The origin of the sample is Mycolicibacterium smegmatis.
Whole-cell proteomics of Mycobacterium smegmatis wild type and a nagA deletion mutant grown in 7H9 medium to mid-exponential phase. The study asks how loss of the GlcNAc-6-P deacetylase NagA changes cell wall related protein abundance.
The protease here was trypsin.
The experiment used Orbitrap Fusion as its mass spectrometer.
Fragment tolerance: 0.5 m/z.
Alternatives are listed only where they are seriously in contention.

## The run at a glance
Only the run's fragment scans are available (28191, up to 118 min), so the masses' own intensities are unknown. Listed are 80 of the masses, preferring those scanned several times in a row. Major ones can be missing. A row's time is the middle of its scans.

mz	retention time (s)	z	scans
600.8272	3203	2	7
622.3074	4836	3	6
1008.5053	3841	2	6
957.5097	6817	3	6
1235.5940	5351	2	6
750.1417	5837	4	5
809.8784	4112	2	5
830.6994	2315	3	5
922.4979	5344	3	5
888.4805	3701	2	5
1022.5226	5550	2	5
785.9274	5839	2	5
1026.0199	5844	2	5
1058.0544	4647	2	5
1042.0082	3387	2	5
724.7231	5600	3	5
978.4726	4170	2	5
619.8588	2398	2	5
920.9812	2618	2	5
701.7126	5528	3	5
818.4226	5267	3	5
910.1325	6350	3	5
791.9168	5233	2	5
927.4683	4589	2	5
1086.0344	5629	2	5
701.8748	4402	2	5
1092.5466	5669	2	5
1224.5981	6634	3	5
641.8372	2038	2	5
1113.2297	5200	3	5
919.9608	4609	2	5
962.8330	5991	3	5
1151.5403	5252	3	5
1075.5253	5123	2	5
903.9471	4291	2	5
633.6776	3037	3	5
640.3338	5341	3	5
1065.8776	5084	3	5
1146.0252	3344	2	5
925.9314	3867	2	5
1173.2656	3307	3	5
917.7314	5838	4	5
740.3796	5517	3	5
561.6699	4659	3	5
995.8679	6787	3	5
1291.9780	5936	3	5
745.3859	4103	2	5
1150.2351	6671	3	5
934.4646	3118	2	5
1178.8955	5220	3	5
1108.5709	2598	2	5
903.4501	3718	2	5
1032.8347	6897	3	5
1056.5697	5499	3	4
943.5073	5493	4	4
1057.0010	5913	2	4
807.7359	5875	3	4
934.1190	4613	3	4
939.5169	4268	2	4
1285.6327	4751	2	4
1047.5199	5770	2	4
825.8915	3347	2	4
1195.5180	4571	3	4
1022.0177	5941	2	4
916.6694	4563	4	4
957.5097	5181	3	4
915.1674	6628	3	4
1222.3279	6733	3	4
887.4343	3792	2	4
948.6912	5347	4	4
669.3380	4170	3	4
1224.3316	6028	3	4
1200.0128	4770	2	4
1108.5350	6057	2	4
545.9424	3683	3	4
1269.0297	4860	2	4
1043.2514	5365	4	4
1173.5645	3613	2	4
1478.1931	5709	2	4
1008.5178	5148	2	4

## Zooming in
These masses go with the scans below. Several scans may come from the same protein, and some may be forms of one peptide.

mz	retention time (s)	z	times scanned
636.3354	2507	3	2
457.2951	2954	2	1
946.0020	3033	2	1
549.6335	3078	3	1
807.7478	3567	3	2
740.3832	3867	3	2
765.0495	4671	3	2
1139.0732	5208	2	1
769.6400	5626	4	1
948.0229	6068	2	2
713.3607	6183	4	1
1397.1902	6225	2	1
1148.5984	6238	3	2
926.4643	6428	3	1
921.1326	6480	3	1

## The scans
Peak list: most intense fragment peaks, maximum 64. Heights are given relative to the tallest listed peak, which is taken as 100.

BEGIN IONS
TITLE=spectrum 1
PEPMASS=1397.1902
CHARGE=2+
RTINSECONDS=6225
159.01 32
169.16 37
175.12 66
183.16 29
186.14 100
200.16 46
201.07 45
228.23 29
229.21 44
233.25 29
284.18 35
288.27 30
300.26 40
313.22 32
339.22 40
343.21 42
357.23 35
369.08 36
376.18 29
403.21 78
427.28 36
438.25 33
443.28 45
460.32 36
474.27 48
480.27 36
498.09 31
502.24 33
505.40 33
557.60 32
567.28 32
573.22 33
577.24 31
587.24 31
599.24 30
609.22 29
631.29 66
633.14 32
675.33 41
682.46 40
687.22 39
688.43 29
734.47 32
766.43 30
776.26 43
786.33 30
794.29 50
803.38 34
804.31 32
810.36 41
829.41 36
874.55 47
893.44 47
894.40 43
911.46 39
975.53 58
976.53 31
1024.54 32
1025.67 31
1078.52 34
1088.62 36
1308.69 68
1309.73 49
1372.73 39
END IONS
Matched peaks: 175.12 = y1 +R; 343.21 = y3 +PA; 675.33 = y6 +GQM[+15.9949]; 803.38 = y8 +GA; 874.55 = y9 +A; 975.53 = y10 +T; 1088.62 = y11 +L; 1372.73 = y14 +GQV; 186.14 = b2 +AN; 786.33 = b8; 1078.52 = b10 +EY; 228.23 = y2-18; 687.22 = b7 or y14^2; 976.53 = y10 isotope
Top hit: ANVPASM[+15.9949]VEYVIMGQVLTAGAGQM[+15.9949]PAR
Posterior probability: 90%

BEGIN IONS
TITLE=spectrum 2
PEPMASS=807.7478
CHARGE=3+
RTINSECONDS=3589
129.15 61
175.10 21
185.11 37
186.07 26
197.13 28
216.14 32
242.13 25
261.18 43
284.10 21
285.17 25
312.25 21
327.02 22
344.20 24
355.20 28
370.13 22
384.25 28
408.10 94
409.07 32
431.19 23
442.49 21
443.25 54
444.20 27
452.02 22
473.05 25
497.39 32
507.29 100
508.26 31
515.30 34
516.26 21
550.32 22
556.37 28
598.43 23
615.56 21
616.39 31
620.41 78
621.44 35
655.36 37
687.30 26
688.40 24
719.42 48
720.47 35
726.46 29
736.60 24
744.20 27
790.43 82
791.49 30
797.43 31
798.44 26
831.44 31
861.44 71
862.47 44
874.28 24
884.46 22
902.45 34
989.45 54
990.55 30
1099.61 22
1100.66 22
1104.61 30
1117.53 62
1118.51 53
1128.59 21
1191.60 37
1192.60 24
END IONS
Matched peaks: 261.18 = y2 +NK; 408.10 = y3 +M[+15.9949]; 507.29 = y4 +V; 620.41 = y5 +I; 719.42 = y6 +V; 790.43 = y7 +A; 861.44 = y8 +A; 431.19 = y8^2; 1104.61 = y11 +DGA; 1191.60 = y12 +S; 515.30 = b5; 687.30 = b7 +TA; 344.20 = b7^2; 831.44 = b9 +GS; 902.45 = b10 +A; 452.02 = b10^2; 1117.53 = b12 +SQ; 129.15 = y1-18; 284.10 = b3-17; 384.25 = b4-18; 726.46 = b8-18; 884.46 = b10-18; 550.32 = b12-18^2; 736.60 = b16-18^2; 216.14 = a2; 989.45 = b11 or y10; 409.07 = y3 isotope; 508.26 = y4 isotope; 621.44 = y5 isotope; 791.49 = y7 isotope; 862.47 = y8 isotope; 1118.51 = b12 isotope; 1192.60 = y12 isotope
Top hit: KDGTITAGSASQISDGAAAVIVM[+15.9949]NK
Posterior probability: 99%

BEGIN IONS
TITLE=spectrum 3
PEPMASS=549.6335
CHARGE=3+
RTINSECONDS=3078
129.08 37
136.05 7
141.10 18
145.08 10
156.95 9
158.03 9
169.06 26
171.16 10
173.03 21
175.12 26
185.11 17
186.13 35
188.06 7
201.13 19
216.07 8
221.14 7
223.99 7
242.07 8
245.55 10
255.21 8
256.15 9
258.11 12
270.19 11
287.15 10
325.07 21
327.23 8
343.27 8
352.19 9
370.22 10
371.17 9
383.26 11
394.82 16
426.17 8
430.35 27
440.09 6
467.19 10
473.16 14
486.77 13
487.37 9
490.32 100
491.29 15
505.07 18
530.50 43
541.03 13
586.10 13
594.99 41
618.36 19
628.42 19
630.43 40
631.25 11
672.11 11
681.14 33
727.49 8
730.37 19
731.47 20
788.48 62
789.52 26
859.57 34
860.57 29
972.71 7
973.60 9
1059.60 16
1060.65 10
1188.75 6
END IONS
Matched peaks: 175.12 = y1 +R; 490.32 = y4 +PAF; 618.36 = y5 +K; 731.47 = y6 +L; 859.57 = y8 +AG; 972.71 = y9 +L; 486.77 = y9^2; 325.07 = y9^3; 1059.60 = y10 +S; 530.50 = y10^2; 1188.75 = y11 +E; 594.99 = y11^2; 630.43 = y12^2 +A; 681.14 = y13^2 +T; 186.13 = b2 +AN; 287.15 = b3 +T; 672.11 = y13-18^2; 169.06 = b2-17; 270.19 = b3-17; 370.22 = b4-18; 394.82 = b8^2 or y7^2; 430.35 = b9^2 or y8^2; 491.29 = y4 isotope; 1060.65 = y10 isotope
Top hit: ANTTAESLAGLKPAFR
Posterior probability: 99%

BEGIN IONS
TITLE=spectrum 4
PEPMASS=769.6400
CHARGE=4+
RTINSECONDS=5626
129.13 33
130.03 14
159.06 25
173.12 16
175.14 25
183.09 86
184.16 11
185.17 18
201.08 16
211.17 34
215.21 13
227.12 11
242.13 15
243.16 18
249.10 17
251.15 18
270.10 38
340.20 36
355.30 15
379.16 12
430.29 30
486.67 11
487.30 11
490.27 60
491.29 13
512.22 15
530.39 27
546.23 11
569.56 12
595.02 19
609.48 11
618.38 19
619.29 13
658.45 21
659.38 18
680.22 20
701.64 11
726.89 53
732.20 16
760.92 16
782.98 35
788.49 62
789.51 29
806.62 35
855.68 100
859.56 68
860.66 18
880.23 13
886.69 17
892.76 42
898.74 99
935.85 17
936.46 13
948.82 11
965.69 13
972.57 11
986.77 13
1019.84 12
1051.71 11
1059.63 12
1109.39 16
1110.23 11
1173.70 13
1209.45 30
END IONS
Against scan 3, this peptide measures about 1428.65 Da heavier. Recurring here: scan 3's y1, y4, y5, y8, y9, y10, y10^2 and y11^2.
Matched peaks: 175.14 = y1 +R; 490.27 = y4 +PAF; 618.38 = y5 +K; 788.49 = y7 +GL; 859.56 = y8 +A; 972.57 = y9 +L; 1059.63 = y10 +S; 530.39 = y10^2; 595.02 = y11^2 +E; 1051.71 = y20^2; 701.64 = y20^3; 1173.70 = y22^2 +ED; 782.98 = y22^3; 1209.45 = y23^2 +A; 806.62 = y23^3; 855.68 = y24^3 +F; 898.74 = y25^3 +E; 173.12 = b2 +GD; 270.10 = b3 +P; 512.22 = b5 +IE; 242.13 = a3; 430.29 = y8^2 or b8^2; 1109.39 = y21^2 or b21^2; 491.29 = y4 isotope; 789.51 = y7 isotope; 860.66 = y8 isotope
Top hit: GDPIEFAEDEGIRANTTAESLAGLKPAFR
Posterior probability: 99%

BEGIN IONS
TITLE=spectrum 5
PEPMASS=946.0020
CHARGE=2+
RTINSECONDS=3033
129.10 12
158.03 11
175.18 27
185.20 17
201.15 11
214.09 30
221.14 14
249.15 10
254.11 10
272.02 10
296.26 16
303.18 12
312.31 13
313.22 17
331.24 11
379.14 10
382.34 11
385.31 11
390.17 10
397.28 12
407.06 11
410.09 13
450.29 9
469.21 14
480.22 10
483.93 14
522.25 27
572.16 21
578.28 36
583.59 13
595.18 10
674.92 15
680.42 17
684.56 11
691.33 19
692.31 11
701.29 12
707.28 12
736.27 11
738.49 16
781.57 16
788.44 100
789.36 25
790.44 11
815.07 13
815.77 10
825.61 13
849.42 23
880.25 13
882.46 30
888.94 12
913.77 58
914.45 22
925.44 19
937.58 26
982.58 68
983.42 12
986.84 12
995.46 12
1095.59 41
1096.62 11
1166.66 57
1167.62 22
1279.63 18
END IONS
Matched peaks: 175.18 = y1 +R; 303.18 = y3 +GA; 390.17 = y4 +S; 578.28 = y6 +GM; 691.33 = y7 +I; 788.44 = y8 +P; 925.44 = y9 +H; 982.58 = y10 +G; 1095.59 = y11 +I; 1166.66 = y12 +A; 1279.63 = y13 +I; 214.09 = b2 +VN; 313.22 = b3 +V; 296.26 = b3-17; 789.36 = y8 isotope; 983.42 = y10 isotope; 1096.62 = y11 isotope; 1167.62 = y12 isotope
Top hit: VNVNGGAIAIGHPIGMSGAR
Posterior probability: 99%

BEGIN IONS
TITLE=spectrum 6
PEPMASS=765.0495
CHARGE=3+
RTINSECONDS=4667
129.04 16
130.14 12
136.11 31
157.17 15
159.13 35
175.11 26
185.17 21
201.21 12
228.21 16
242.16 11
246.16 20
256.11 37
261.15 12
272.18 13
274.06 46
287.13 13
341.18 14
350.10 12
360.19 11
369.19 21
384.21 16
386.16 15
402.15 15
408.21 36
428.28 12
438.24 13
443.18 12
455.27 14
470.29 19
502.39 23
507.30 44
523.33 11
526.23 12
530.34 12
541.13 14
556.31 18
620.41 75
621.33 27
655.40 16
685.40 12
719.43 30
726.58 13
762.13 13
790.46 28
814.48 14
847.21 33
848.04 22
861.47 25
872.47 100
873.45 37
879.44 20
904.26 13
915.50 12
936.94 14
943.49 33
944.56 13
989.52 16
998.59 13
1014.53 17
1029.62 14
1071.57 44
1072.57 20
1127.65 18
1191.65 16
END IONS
Compared with scan 2, the neutral mass is about 128.09 Da lighter. The peaks in common include scan 2's y2, y3, y4, y5, y6, y7, y8 and y12.
Matched peaks: 261.15 = y2 +NK; 408.21 = y3 +M[+15.9949]; 507.30 = y4 +V; 620.41 = y5 +I; 719.43 = y6 +V; 360.19 = y6^2; 790.46 = y7 +A; 861.47 = y8 +A; 1191.65 = y12; 274.06 = b3 +DGT; 943.49 = b21^2; 915.50 = y9-17; 256.11 = b3-18; 369.19 = b4-18; 470.29 = b5-18; 685.40 = b8-18; 246.16 = a3; 989.52 = y10 or b11; 621.33 = y5 isotope
Top hit: DGTITAGSASQISDGAAAVIVM[+15.9949]NK
Posterior probability: 90%

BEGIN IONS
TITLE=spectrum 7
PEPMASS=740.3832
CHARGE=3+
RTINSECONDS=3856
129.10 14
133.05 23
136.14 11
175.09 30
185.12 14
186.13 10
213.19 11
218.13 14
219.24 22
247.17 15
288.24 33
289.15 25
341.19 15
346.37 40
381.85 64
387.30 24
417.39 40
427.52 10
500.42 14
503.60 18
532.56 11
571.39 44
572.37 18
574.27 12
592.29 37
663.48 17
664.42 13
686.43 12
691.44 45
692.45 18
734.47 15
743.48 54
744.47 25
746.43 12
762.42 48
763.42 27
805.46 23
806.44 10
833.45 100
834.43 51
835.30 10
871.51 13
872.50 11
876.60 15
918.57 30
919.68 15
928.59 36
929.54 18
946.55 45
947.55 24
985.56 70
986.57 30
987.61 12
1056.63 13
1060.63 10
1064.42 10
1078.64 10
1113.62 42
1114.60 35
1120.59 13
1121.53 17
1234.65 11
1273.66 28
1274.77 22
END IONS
Matched peaks: 175.09 = y1 +R; 288.24 = y2 +L; 387.30 = y3 +V; 500.42 = y4 +L; 571.39 = y5 +A; 686.43 = y6 +D; 743.48 = y7 +G; 871.51 = y8 +Q; 928.59 = y9 +G; 985.56 = y10 +G; 1056.63 = y11 +A; 1113.62 = y12 +G; 1273.66 = y13 +C[+57.0215]; 592.29 = b6; 691.44 = b7 +V; 346.37 = b7^2; 762.42 = b8 +A; 381.85 = b8^2; 833.45 = b9 +A; 417.39 = b9^2; 946.55 = b10 +L; 1234.65 = b13 +C[+57.0215]GA; 341.19 = b4-17; 574.27 = b6-18; 129.10 = a1; 918.57 = a10; 805.46 = a9 or y17-18^2; 136.14 = imm. Y; 572.37 = y5 isotope; 692.45 = b7 isotope; 744.47 = y7 isotope; 763.42 = b8 isotope; 834.43 = b9 isotope; 947.55 = b10 isotope; 986.57 = y10 isotope; 1114.60 = y12 isotope; 1274.77 = y13 isotope
Top hit: RGSGYAVAALC[+57.0215]GAGGQGDALVLR
Posterior probability: 99%

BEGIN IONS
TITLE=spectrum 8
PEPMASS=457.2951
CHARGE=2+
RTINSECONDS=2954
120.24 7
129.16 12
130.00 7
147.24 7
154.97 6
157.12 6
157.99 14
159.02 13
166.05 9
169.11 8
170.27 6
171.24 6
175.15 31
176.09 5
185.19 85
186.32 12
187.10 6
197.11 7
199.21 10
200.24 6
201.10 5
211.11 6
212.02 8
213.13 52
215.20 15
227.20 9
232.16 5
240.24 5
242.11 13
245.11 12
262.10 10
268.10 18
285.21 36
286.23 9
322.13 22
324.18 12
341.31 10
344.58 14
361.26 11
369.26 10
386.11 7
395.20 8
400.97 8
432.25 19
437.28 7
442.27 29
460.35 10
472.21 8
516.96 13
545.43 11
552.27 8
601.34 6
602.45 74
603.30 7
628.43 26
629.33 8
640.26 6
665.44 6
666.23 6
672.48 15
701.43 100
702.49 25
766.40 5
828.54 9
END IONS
Matched peaks: 175.15 = y1 +R; 262.10 = y2 +S; 361.26 = y3 +V; 432.25 = y4 +A; 545.43 = y5 +L; 602.45 = y6 +G; 701.43 = y7 +V; 400.97 = y8^2 +V; 213.13 = b2 +LV; 369.26 = b4 +VG; 157.12 = y1-18; 245.11 = y2-17; 185.19 = a2; 341.31 = a4; 603.30 = y6 isotope; 702.49 = y7 isotope
Top hit: LVVGLAVSR
Posterior probability: 99%

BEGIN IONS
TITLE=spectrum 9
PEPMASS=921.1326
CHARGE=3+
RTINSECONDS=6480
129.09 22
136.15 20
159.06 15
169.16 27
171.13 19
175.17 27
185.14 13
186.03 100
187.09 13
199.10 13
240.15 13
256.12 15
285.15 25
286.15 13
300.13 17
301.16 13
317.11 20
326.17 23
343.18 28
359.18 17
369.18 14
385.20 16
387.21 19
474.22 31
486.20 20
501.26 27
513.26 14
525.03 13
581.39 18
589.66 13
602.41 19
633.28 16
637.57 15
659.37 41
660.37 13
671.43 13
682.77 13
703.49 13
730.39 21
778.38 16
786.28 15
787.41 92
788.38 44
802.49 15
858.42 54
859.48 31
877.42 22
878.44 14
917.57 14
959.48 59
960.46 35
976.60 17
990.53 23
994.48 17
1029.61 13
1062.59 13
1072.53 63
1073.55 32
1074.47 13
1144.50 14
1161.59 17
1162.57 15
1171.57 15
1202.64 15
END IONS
Against scan 1, this peptide measures about 31.99 Da lighter. Recurring here: scan 1's b2, y1 and y3.
Matched peaks: 175.17 = y1 +R; 343.18 = y3 +PA; 474.22 = y4 +M; 602.41 = y5 +Q; 659.37 = y6 +G; 730.39 = y7 +A; 787.41 = y8 +G; 858.42 = y9 +A; 959.48 = y10 +T; 1072.53 = y11 +L; 1171.57 = y12 +V; 186.03 = b2 +AN; 285.15 = b3 +V; 671.43 = b7; 1062.59 = b10 +VEY; 1161.59 = b11 +V; 703.49 = b13^2 +IM; 326.17 = y3-17; 1144.50 = b11-17 or b23^2; 136.15 = imm. Y; 660.37 = y6 isotope; 788.38 = y8 isotope; 859.48 = y9 isotope; 960.46 = y10 isotope; 1073.55 = y11 isotope; 1162.57 = b11 isotope
Top hit: ANVPASMVEYVIMGQVLTAGAGQMPAR
Posterior probability: 99%

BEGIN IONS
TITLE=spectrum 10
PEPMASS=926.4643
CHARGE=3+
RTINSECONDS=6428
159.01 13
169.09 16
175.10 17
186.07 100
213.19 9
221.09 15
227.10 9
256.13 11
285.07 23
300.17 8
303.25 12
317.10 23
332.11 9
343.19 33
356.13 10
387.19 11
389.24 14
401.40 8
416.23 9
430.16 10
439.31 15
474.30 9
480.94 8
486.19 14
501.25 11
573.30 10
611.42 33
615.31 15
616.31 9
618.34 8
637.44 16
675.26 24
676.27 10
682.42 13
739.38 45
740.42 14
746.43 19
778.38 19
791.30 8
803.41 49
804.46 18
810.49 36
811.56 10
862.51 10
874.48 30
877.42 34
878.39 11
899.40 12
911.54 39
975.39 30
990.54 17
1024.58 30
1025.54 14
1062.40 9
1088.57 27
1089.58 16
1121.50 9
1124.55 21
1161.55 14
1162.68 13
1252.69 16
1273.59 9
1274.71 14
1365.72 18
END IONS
Relative to scan 1, this peptide measures about 15.99 Da lighter. Shared peaks include that scan's b2, y1, y3, y6, y8, y9, y10 and y11. Shifted by that mass: that scan's b10 to 1062.40.
Matched peaks: 175.10 = y1 +R; 343.19 = y3 +PA; 618.34 = y5 +QM[+15.9949]; 675.26 = y6 +G; 746.43 = y7 +A; 803.41 = y8 +G; 874.48 = y9 +A; 975.39 = y10 +T; 1088.57 = y11 +L; 186.07 = b2 +AN; 285.07 = b3 +V; 899.40 = b9; 1062.40 = b10 +Y; 1161.55 = b11 +V; 1274.71 = b12 +I; 169.09 = b2-17; 676.27 = y6 isotope; 804.46 = y8 isotope; 1089.58 = y11 isotope
Top hit: ANVPASMVEYVIMGQVLTAGAGQM[+15.9949]PAR
Posterior probability: 99%

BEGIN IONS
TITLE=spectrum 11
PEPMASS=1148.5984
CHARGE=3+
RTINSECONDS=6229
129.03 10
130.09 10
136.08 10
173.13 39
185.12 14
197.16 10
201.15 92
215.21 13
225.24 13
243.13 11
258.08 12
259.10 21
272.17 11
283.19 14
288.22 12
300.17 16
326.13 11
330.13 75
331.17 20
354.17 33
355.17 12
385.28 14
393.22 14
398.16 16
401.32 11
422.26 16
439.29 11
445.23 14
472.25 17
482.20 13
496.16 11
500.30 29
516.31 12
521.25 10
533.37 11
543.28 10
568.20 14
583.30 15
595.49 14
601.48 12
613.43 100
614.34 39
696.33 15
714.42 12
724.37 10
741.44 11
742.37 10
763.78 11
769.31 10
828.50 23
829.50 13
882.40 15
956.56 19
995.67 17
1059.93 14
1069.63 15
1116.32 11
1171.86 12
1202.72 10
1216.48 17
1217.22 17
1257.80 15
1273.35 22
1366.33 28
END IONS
Matched peaks: 445.23 = y4; 516.31 = y5 +A; 613.43 = y6 +P; 741.44 = y7 +Q; 828.50 = y8 +S; 956.56 = y9 +Q; 1069.63 = y10 +L; 1257.80 = y12 +ST; 995.67 = y20^2; 1059.93 = y22^2 +GA; 1116.32 = y23^2 +I; 1216.48 = y25^2 +AE; 201.15 = b2 +AE; 330.13 = b3 +E; 500.30 = b5 +LG; 714.42 = b7 +LT; 130.09 = y1-17; 482.20 = b5-18; 696.33 = b7-18; 882.40 = b8-18; 173.13 = a2; 472.25 = a5; 614.34 = y6 isotope; 829.50 = y8 isotope
Top hit: AEELGLTWLAEIGAHGVVAGPDSTLQSQPANAIK
Posterior probability: 99%

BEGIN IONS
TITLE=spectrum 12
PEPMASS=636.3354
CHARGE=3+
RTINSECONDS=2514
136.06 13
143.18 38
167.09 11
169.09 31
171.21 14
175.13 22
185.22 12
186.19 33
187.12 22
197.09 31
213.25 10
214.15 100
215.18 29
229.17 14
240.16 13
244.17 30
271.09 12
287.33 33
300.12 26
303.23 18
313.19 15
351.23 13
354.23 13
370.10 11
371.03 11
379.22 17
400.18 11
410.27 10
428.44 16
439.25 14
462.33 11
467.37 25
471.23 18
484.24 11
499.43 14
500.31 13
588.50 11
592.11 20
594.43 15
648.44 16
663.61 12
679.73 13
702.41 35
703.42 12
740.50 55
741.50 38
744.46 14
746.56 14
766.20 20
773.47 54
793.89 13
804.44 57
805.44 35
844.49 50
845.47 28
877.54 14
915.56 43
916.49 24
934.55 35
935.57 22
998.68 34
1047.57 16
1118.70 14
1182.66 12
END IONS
Relative to scan 5, the neutral mass is about 15.99 Da heavier. Recurring here: scan 5's b2, b3, y1 and y3. Moved by the same mass: that scan's y6 to 594.43, y8 to 804.44, y10 to 998.68, y12 to 1182.66.
Matched peaks: 175.13 = y1 +R; 303.23 = y3 +GA; 594.43 = y6 +GM[+15.9949]S; 804.44 = y8 +PI; 471.23 = y9^2 +H; 998.68 = y10 +G; 1182.66 = y12 +AI; 214.15 = b2 +VN; 313.19 = b3 +V; 484.24 = b5 +NG; 229.17 = y2-17; 197.09 = b2-17; 410.27 = b4-17; 793.89 = b17-18^2; 186.19 = a2; 592.11 = y12^2 or b13-18^2; 648.44 = y13^2 or b14-18^2; 805.44 = y8 isotope
Top hit: VNVNGGAIAIGHPIGM[+15.9949]SGAR
Posterior probability: 99%

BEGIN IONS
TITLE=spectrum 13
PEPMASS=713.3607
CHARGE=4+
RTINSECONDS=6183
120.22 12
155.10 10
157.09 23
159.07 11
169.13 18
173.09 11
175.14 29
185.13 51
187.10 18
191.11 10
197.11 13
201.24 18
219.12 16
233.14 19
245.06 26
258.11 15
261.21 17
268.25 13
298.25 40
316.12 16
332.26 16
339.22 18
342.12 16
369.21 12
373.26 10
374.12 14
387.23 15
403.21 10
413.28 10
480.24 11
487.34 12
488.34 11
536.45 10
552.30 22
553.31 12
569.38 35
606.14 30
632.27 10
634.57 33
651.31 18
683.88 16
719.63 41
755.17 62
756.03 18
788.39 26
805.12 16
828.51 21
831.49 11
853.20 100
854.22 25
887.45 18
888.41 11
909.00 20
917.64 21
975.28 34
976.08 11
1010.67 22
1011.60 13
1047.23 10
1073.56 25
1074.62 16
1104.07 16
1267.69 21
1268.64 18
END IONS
Matched peaks: 175.14 = y1 +R; 552.30 = y4 +YVD; 651.31 = y5 +V; 788.39 = y6 +H; 887.45 = y7 +V; 1073.56 = y8 +W; 1267.69 = y10 +GH; 634.57 = y10^2; 683.88 = y11^2 +V; 719.63 = y12^2 +A; 755.17 = y13^2 +A; 853.20 = y15^2 +PV; 569.38 = y15^3; 917.64 = y16^2 +E; 975.28 = y17^2 +D; 1010.67 = y18^2 +A; 185.13 = b2 +LA; 298.25 = b3 +L; 831.49 = b8; 157.09 = y1-18 or a2; 606.14 = y9^2 or y16-18^3; 120.22 = imm. F; 159.07 = imm. W; 888.41 = y7 isotope; 1074.62 = y8 isotope; 1268.64 = y10 isotope
Top hit: LALFAEDAADEPVAAVGHWVHVYVDR
Posterior probability: 99%

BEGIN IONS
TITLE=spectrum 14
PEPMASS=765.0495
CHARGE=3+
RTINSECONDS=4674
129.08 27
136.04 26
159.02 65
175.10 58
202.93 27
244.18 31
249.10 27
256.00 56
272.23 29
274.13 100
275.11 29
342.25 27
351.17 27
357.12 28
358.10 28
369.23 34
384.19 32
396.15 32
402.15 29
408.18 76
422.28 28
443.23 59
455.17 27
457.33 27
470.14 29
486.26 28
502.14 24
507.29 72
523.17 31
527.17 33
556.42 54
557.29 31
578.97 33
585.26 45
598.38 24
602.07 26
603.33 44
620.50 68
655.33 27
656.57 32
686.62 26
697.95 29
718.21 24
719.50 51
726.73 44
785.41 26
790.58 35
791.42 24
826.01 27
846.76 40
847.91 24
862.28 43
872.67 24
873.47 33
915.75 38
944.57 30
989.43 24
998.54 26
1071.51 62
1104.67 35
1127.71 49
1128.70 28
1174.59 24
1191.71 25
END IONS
The same precursor as scan 6 and at about the same time. Shared peaks include that scan's b3, y3, y4, y5, y6, y7 and y12.
Matched peaks: 408.18 = y3 +M[+15.9949]NK; 507.29 = y4 +V; 620.50 = y5 +I; 719.50 = y6 +V; 790.58 = y7 +A; 1104.67 = y11; 1191.71 = y12 +S; 274.13 = b3 +DGT; 989.43 = b11; 369.23 = b4-18; 598.38 = b7-18
Top hit: DGTITAGSASQISDGAAAVIVM[+15.9949]NK
Posterior probability: 90%

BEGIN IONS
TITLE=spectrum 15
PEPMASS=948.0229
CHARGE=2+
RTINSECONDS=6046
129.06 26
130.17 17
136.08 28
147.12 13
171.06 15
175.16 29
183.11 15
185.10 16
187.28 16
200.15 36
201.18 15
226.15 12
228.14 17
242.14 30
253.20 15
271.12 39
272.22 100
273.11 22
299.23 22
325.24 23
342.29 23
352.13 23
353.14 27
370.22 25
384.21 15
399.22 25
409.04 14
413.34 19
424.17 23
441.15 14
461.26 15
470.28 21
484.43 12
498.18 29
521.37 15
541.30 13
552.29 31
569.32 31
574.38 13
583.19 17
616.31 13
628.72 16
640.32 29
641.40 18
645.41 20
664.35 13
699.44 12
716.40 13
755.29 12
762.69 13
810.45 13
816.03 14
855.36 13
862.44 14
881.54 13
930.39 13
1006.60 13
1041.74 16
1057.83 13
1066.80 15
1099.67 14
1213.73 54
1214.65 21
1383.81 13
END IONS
Matched peaks: 147.12 = y1 +K; 461.26 = y4 +SIN; 574.38 = y5 +L; 645.41 = y6 +A; 716.40 = y7 +A; 1213.73 = y11; 1383.81 = y13 +GI; 200.15 = b2 +QA; 271.12 = b3 +A; 370.22 = b4 +V; 441.15 = b5 +A; 569.32 = b7 +AG; 129.06 = y1-18; 699.44 = y7-17; 183.11 = b2-17; 253.20 = b3-18; 352.13 = b4-18; 353.14 = b4-17; 424.17 = b5-17; 552.29 = b7-17; 664.35 = b8-18; 342.29 = a4; 413.34 = a5; 541.30 = a7; 1214.65 = y11 isotope
Top hit: QAAVAAGIPWDVAALSINK
Posterior probability: 99%

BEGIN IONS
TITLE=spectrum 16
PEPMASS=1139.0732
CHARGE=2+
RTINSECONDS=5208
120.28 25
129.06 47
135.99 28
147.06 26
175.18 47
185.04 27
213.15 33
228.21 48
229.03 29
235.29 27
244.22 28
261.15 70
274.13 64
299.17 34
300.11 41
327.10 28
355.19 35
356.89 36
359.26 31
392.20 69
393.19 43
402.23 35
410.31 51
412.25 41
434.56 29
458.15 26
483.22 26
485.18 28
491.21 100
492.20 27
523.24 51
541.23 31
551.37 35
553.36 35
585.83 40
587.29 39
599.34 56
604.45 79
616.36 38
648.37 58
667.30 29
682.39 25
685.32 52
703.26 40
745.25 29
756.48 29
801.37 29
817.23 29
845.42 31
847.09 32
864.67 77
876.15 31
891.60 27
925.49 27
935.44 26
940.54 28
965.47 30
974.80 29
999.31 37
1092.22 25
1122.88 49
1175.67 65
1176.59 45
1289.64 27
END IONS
Compared with scan 6, the neutral mass is about 15.99 Da lighter. The peaks in common include scan 6's b3 and y2. Moved by the same mass: that scan's y3 to 392.20, y4 to 491.21, y5 to 604.45, y8 to 845.42, y12 to 1175.67.
Matched peaks: 147.06 = y1 +K; 261.15 = y2 +N; 392.20 = y3 +M; 491.21 = y4 +V; 604.45 = y5 +I; 845.42 = y8 +AAV; 1175.67 = y12; 274.13 = b3 +DGT; 616.36 = b7; 129.06 = y1-18; 244.22 = y2-17; 541.23 = b6-18; 685.32 = b8-18 or y6-18; 703.26 = b8 or y6; 756.48 = y7-18 or b9-18; 492.20 = y4 isotope; 1176.59 = y12 isotope
Top hit: DGTITAGSASQISDGAAAVIVMNK
Posterior probability: 90%

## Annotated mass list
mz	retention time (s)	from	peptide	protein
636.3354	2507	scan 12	VNVNGGAIAIGHPIGM[+15.9949]SGAR	MSMEG_4920
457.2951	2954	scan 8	LVVGLAVSR	Thioesterase superfamily protein (A0QNQ6)
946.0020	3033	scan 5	VNVNGGAIAIGHPIGMSGAR	MSMEG_4920
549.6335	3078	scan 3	ANTTAESLAGLKPAFR	MSMEG_4920
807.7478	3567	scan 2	KDGTITAGSASQISDGAAAVIVM[+15.9949]NK	MSMEG_4920
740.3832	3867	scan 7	RGSGYAVAALC[+57.0215]GAGGQGDALVLR	MSMEG_4920
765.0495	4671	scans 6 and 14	DGTITAGSASQISDGAAAVIVM[+15.9949]NK	MSMEG_4920
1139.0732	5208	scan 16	DGTITAGSASQISDGAAAVIVMNK	MSMEG_4920
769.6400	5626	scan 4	GDPIEFAEDEGIRANTTAESLAGLKPAFR	MSMEG_4920
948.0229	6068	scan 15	QAAVAAGIPWDVAALSINK	MSMEG_4920
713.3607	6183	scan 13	LALFAEDAADEPVAAVGHWVHVYVDR	Thioesterase superfamily protein (A0QNQ6)
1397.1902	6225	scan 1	ANVPASM[+15.9949]VEYVIMGQVLTAGAGQM[+15.9949]PAR	MSMEG_4920
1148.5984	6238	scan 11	AEELGLTWLAEIGAHGVVAGPDSTLQSQPANAIK	MSMEG_4920
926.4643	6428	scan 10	ANVPASMVEYVIMGQVLTAGAGQM[+15.9949]PAR	MSMEG_4920
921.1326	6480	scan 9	ANVPASMVEYVIMGQVLTAGAGQMPAR	MSMEG_4920

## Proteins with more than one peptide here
- Scans 1, 2, 3, 4, 5, 6, 7, 9, 10, 11, 12, 14, 15 and 16: 9 peptides of Probable acetyl-CoA acetyltransferase (MSMEG_4920, A0R1Y7). These scans cover residues 37-82, 205-258, 261-294, 334-353 and 365-387 of its 388 residues.
- Scans 8 and 13: 2 peptides of Thioesterase superfamily protein (MSMEG_0128, A0QNQ6). These scans cover residues 84-92 and 102-127 of its 149 residues.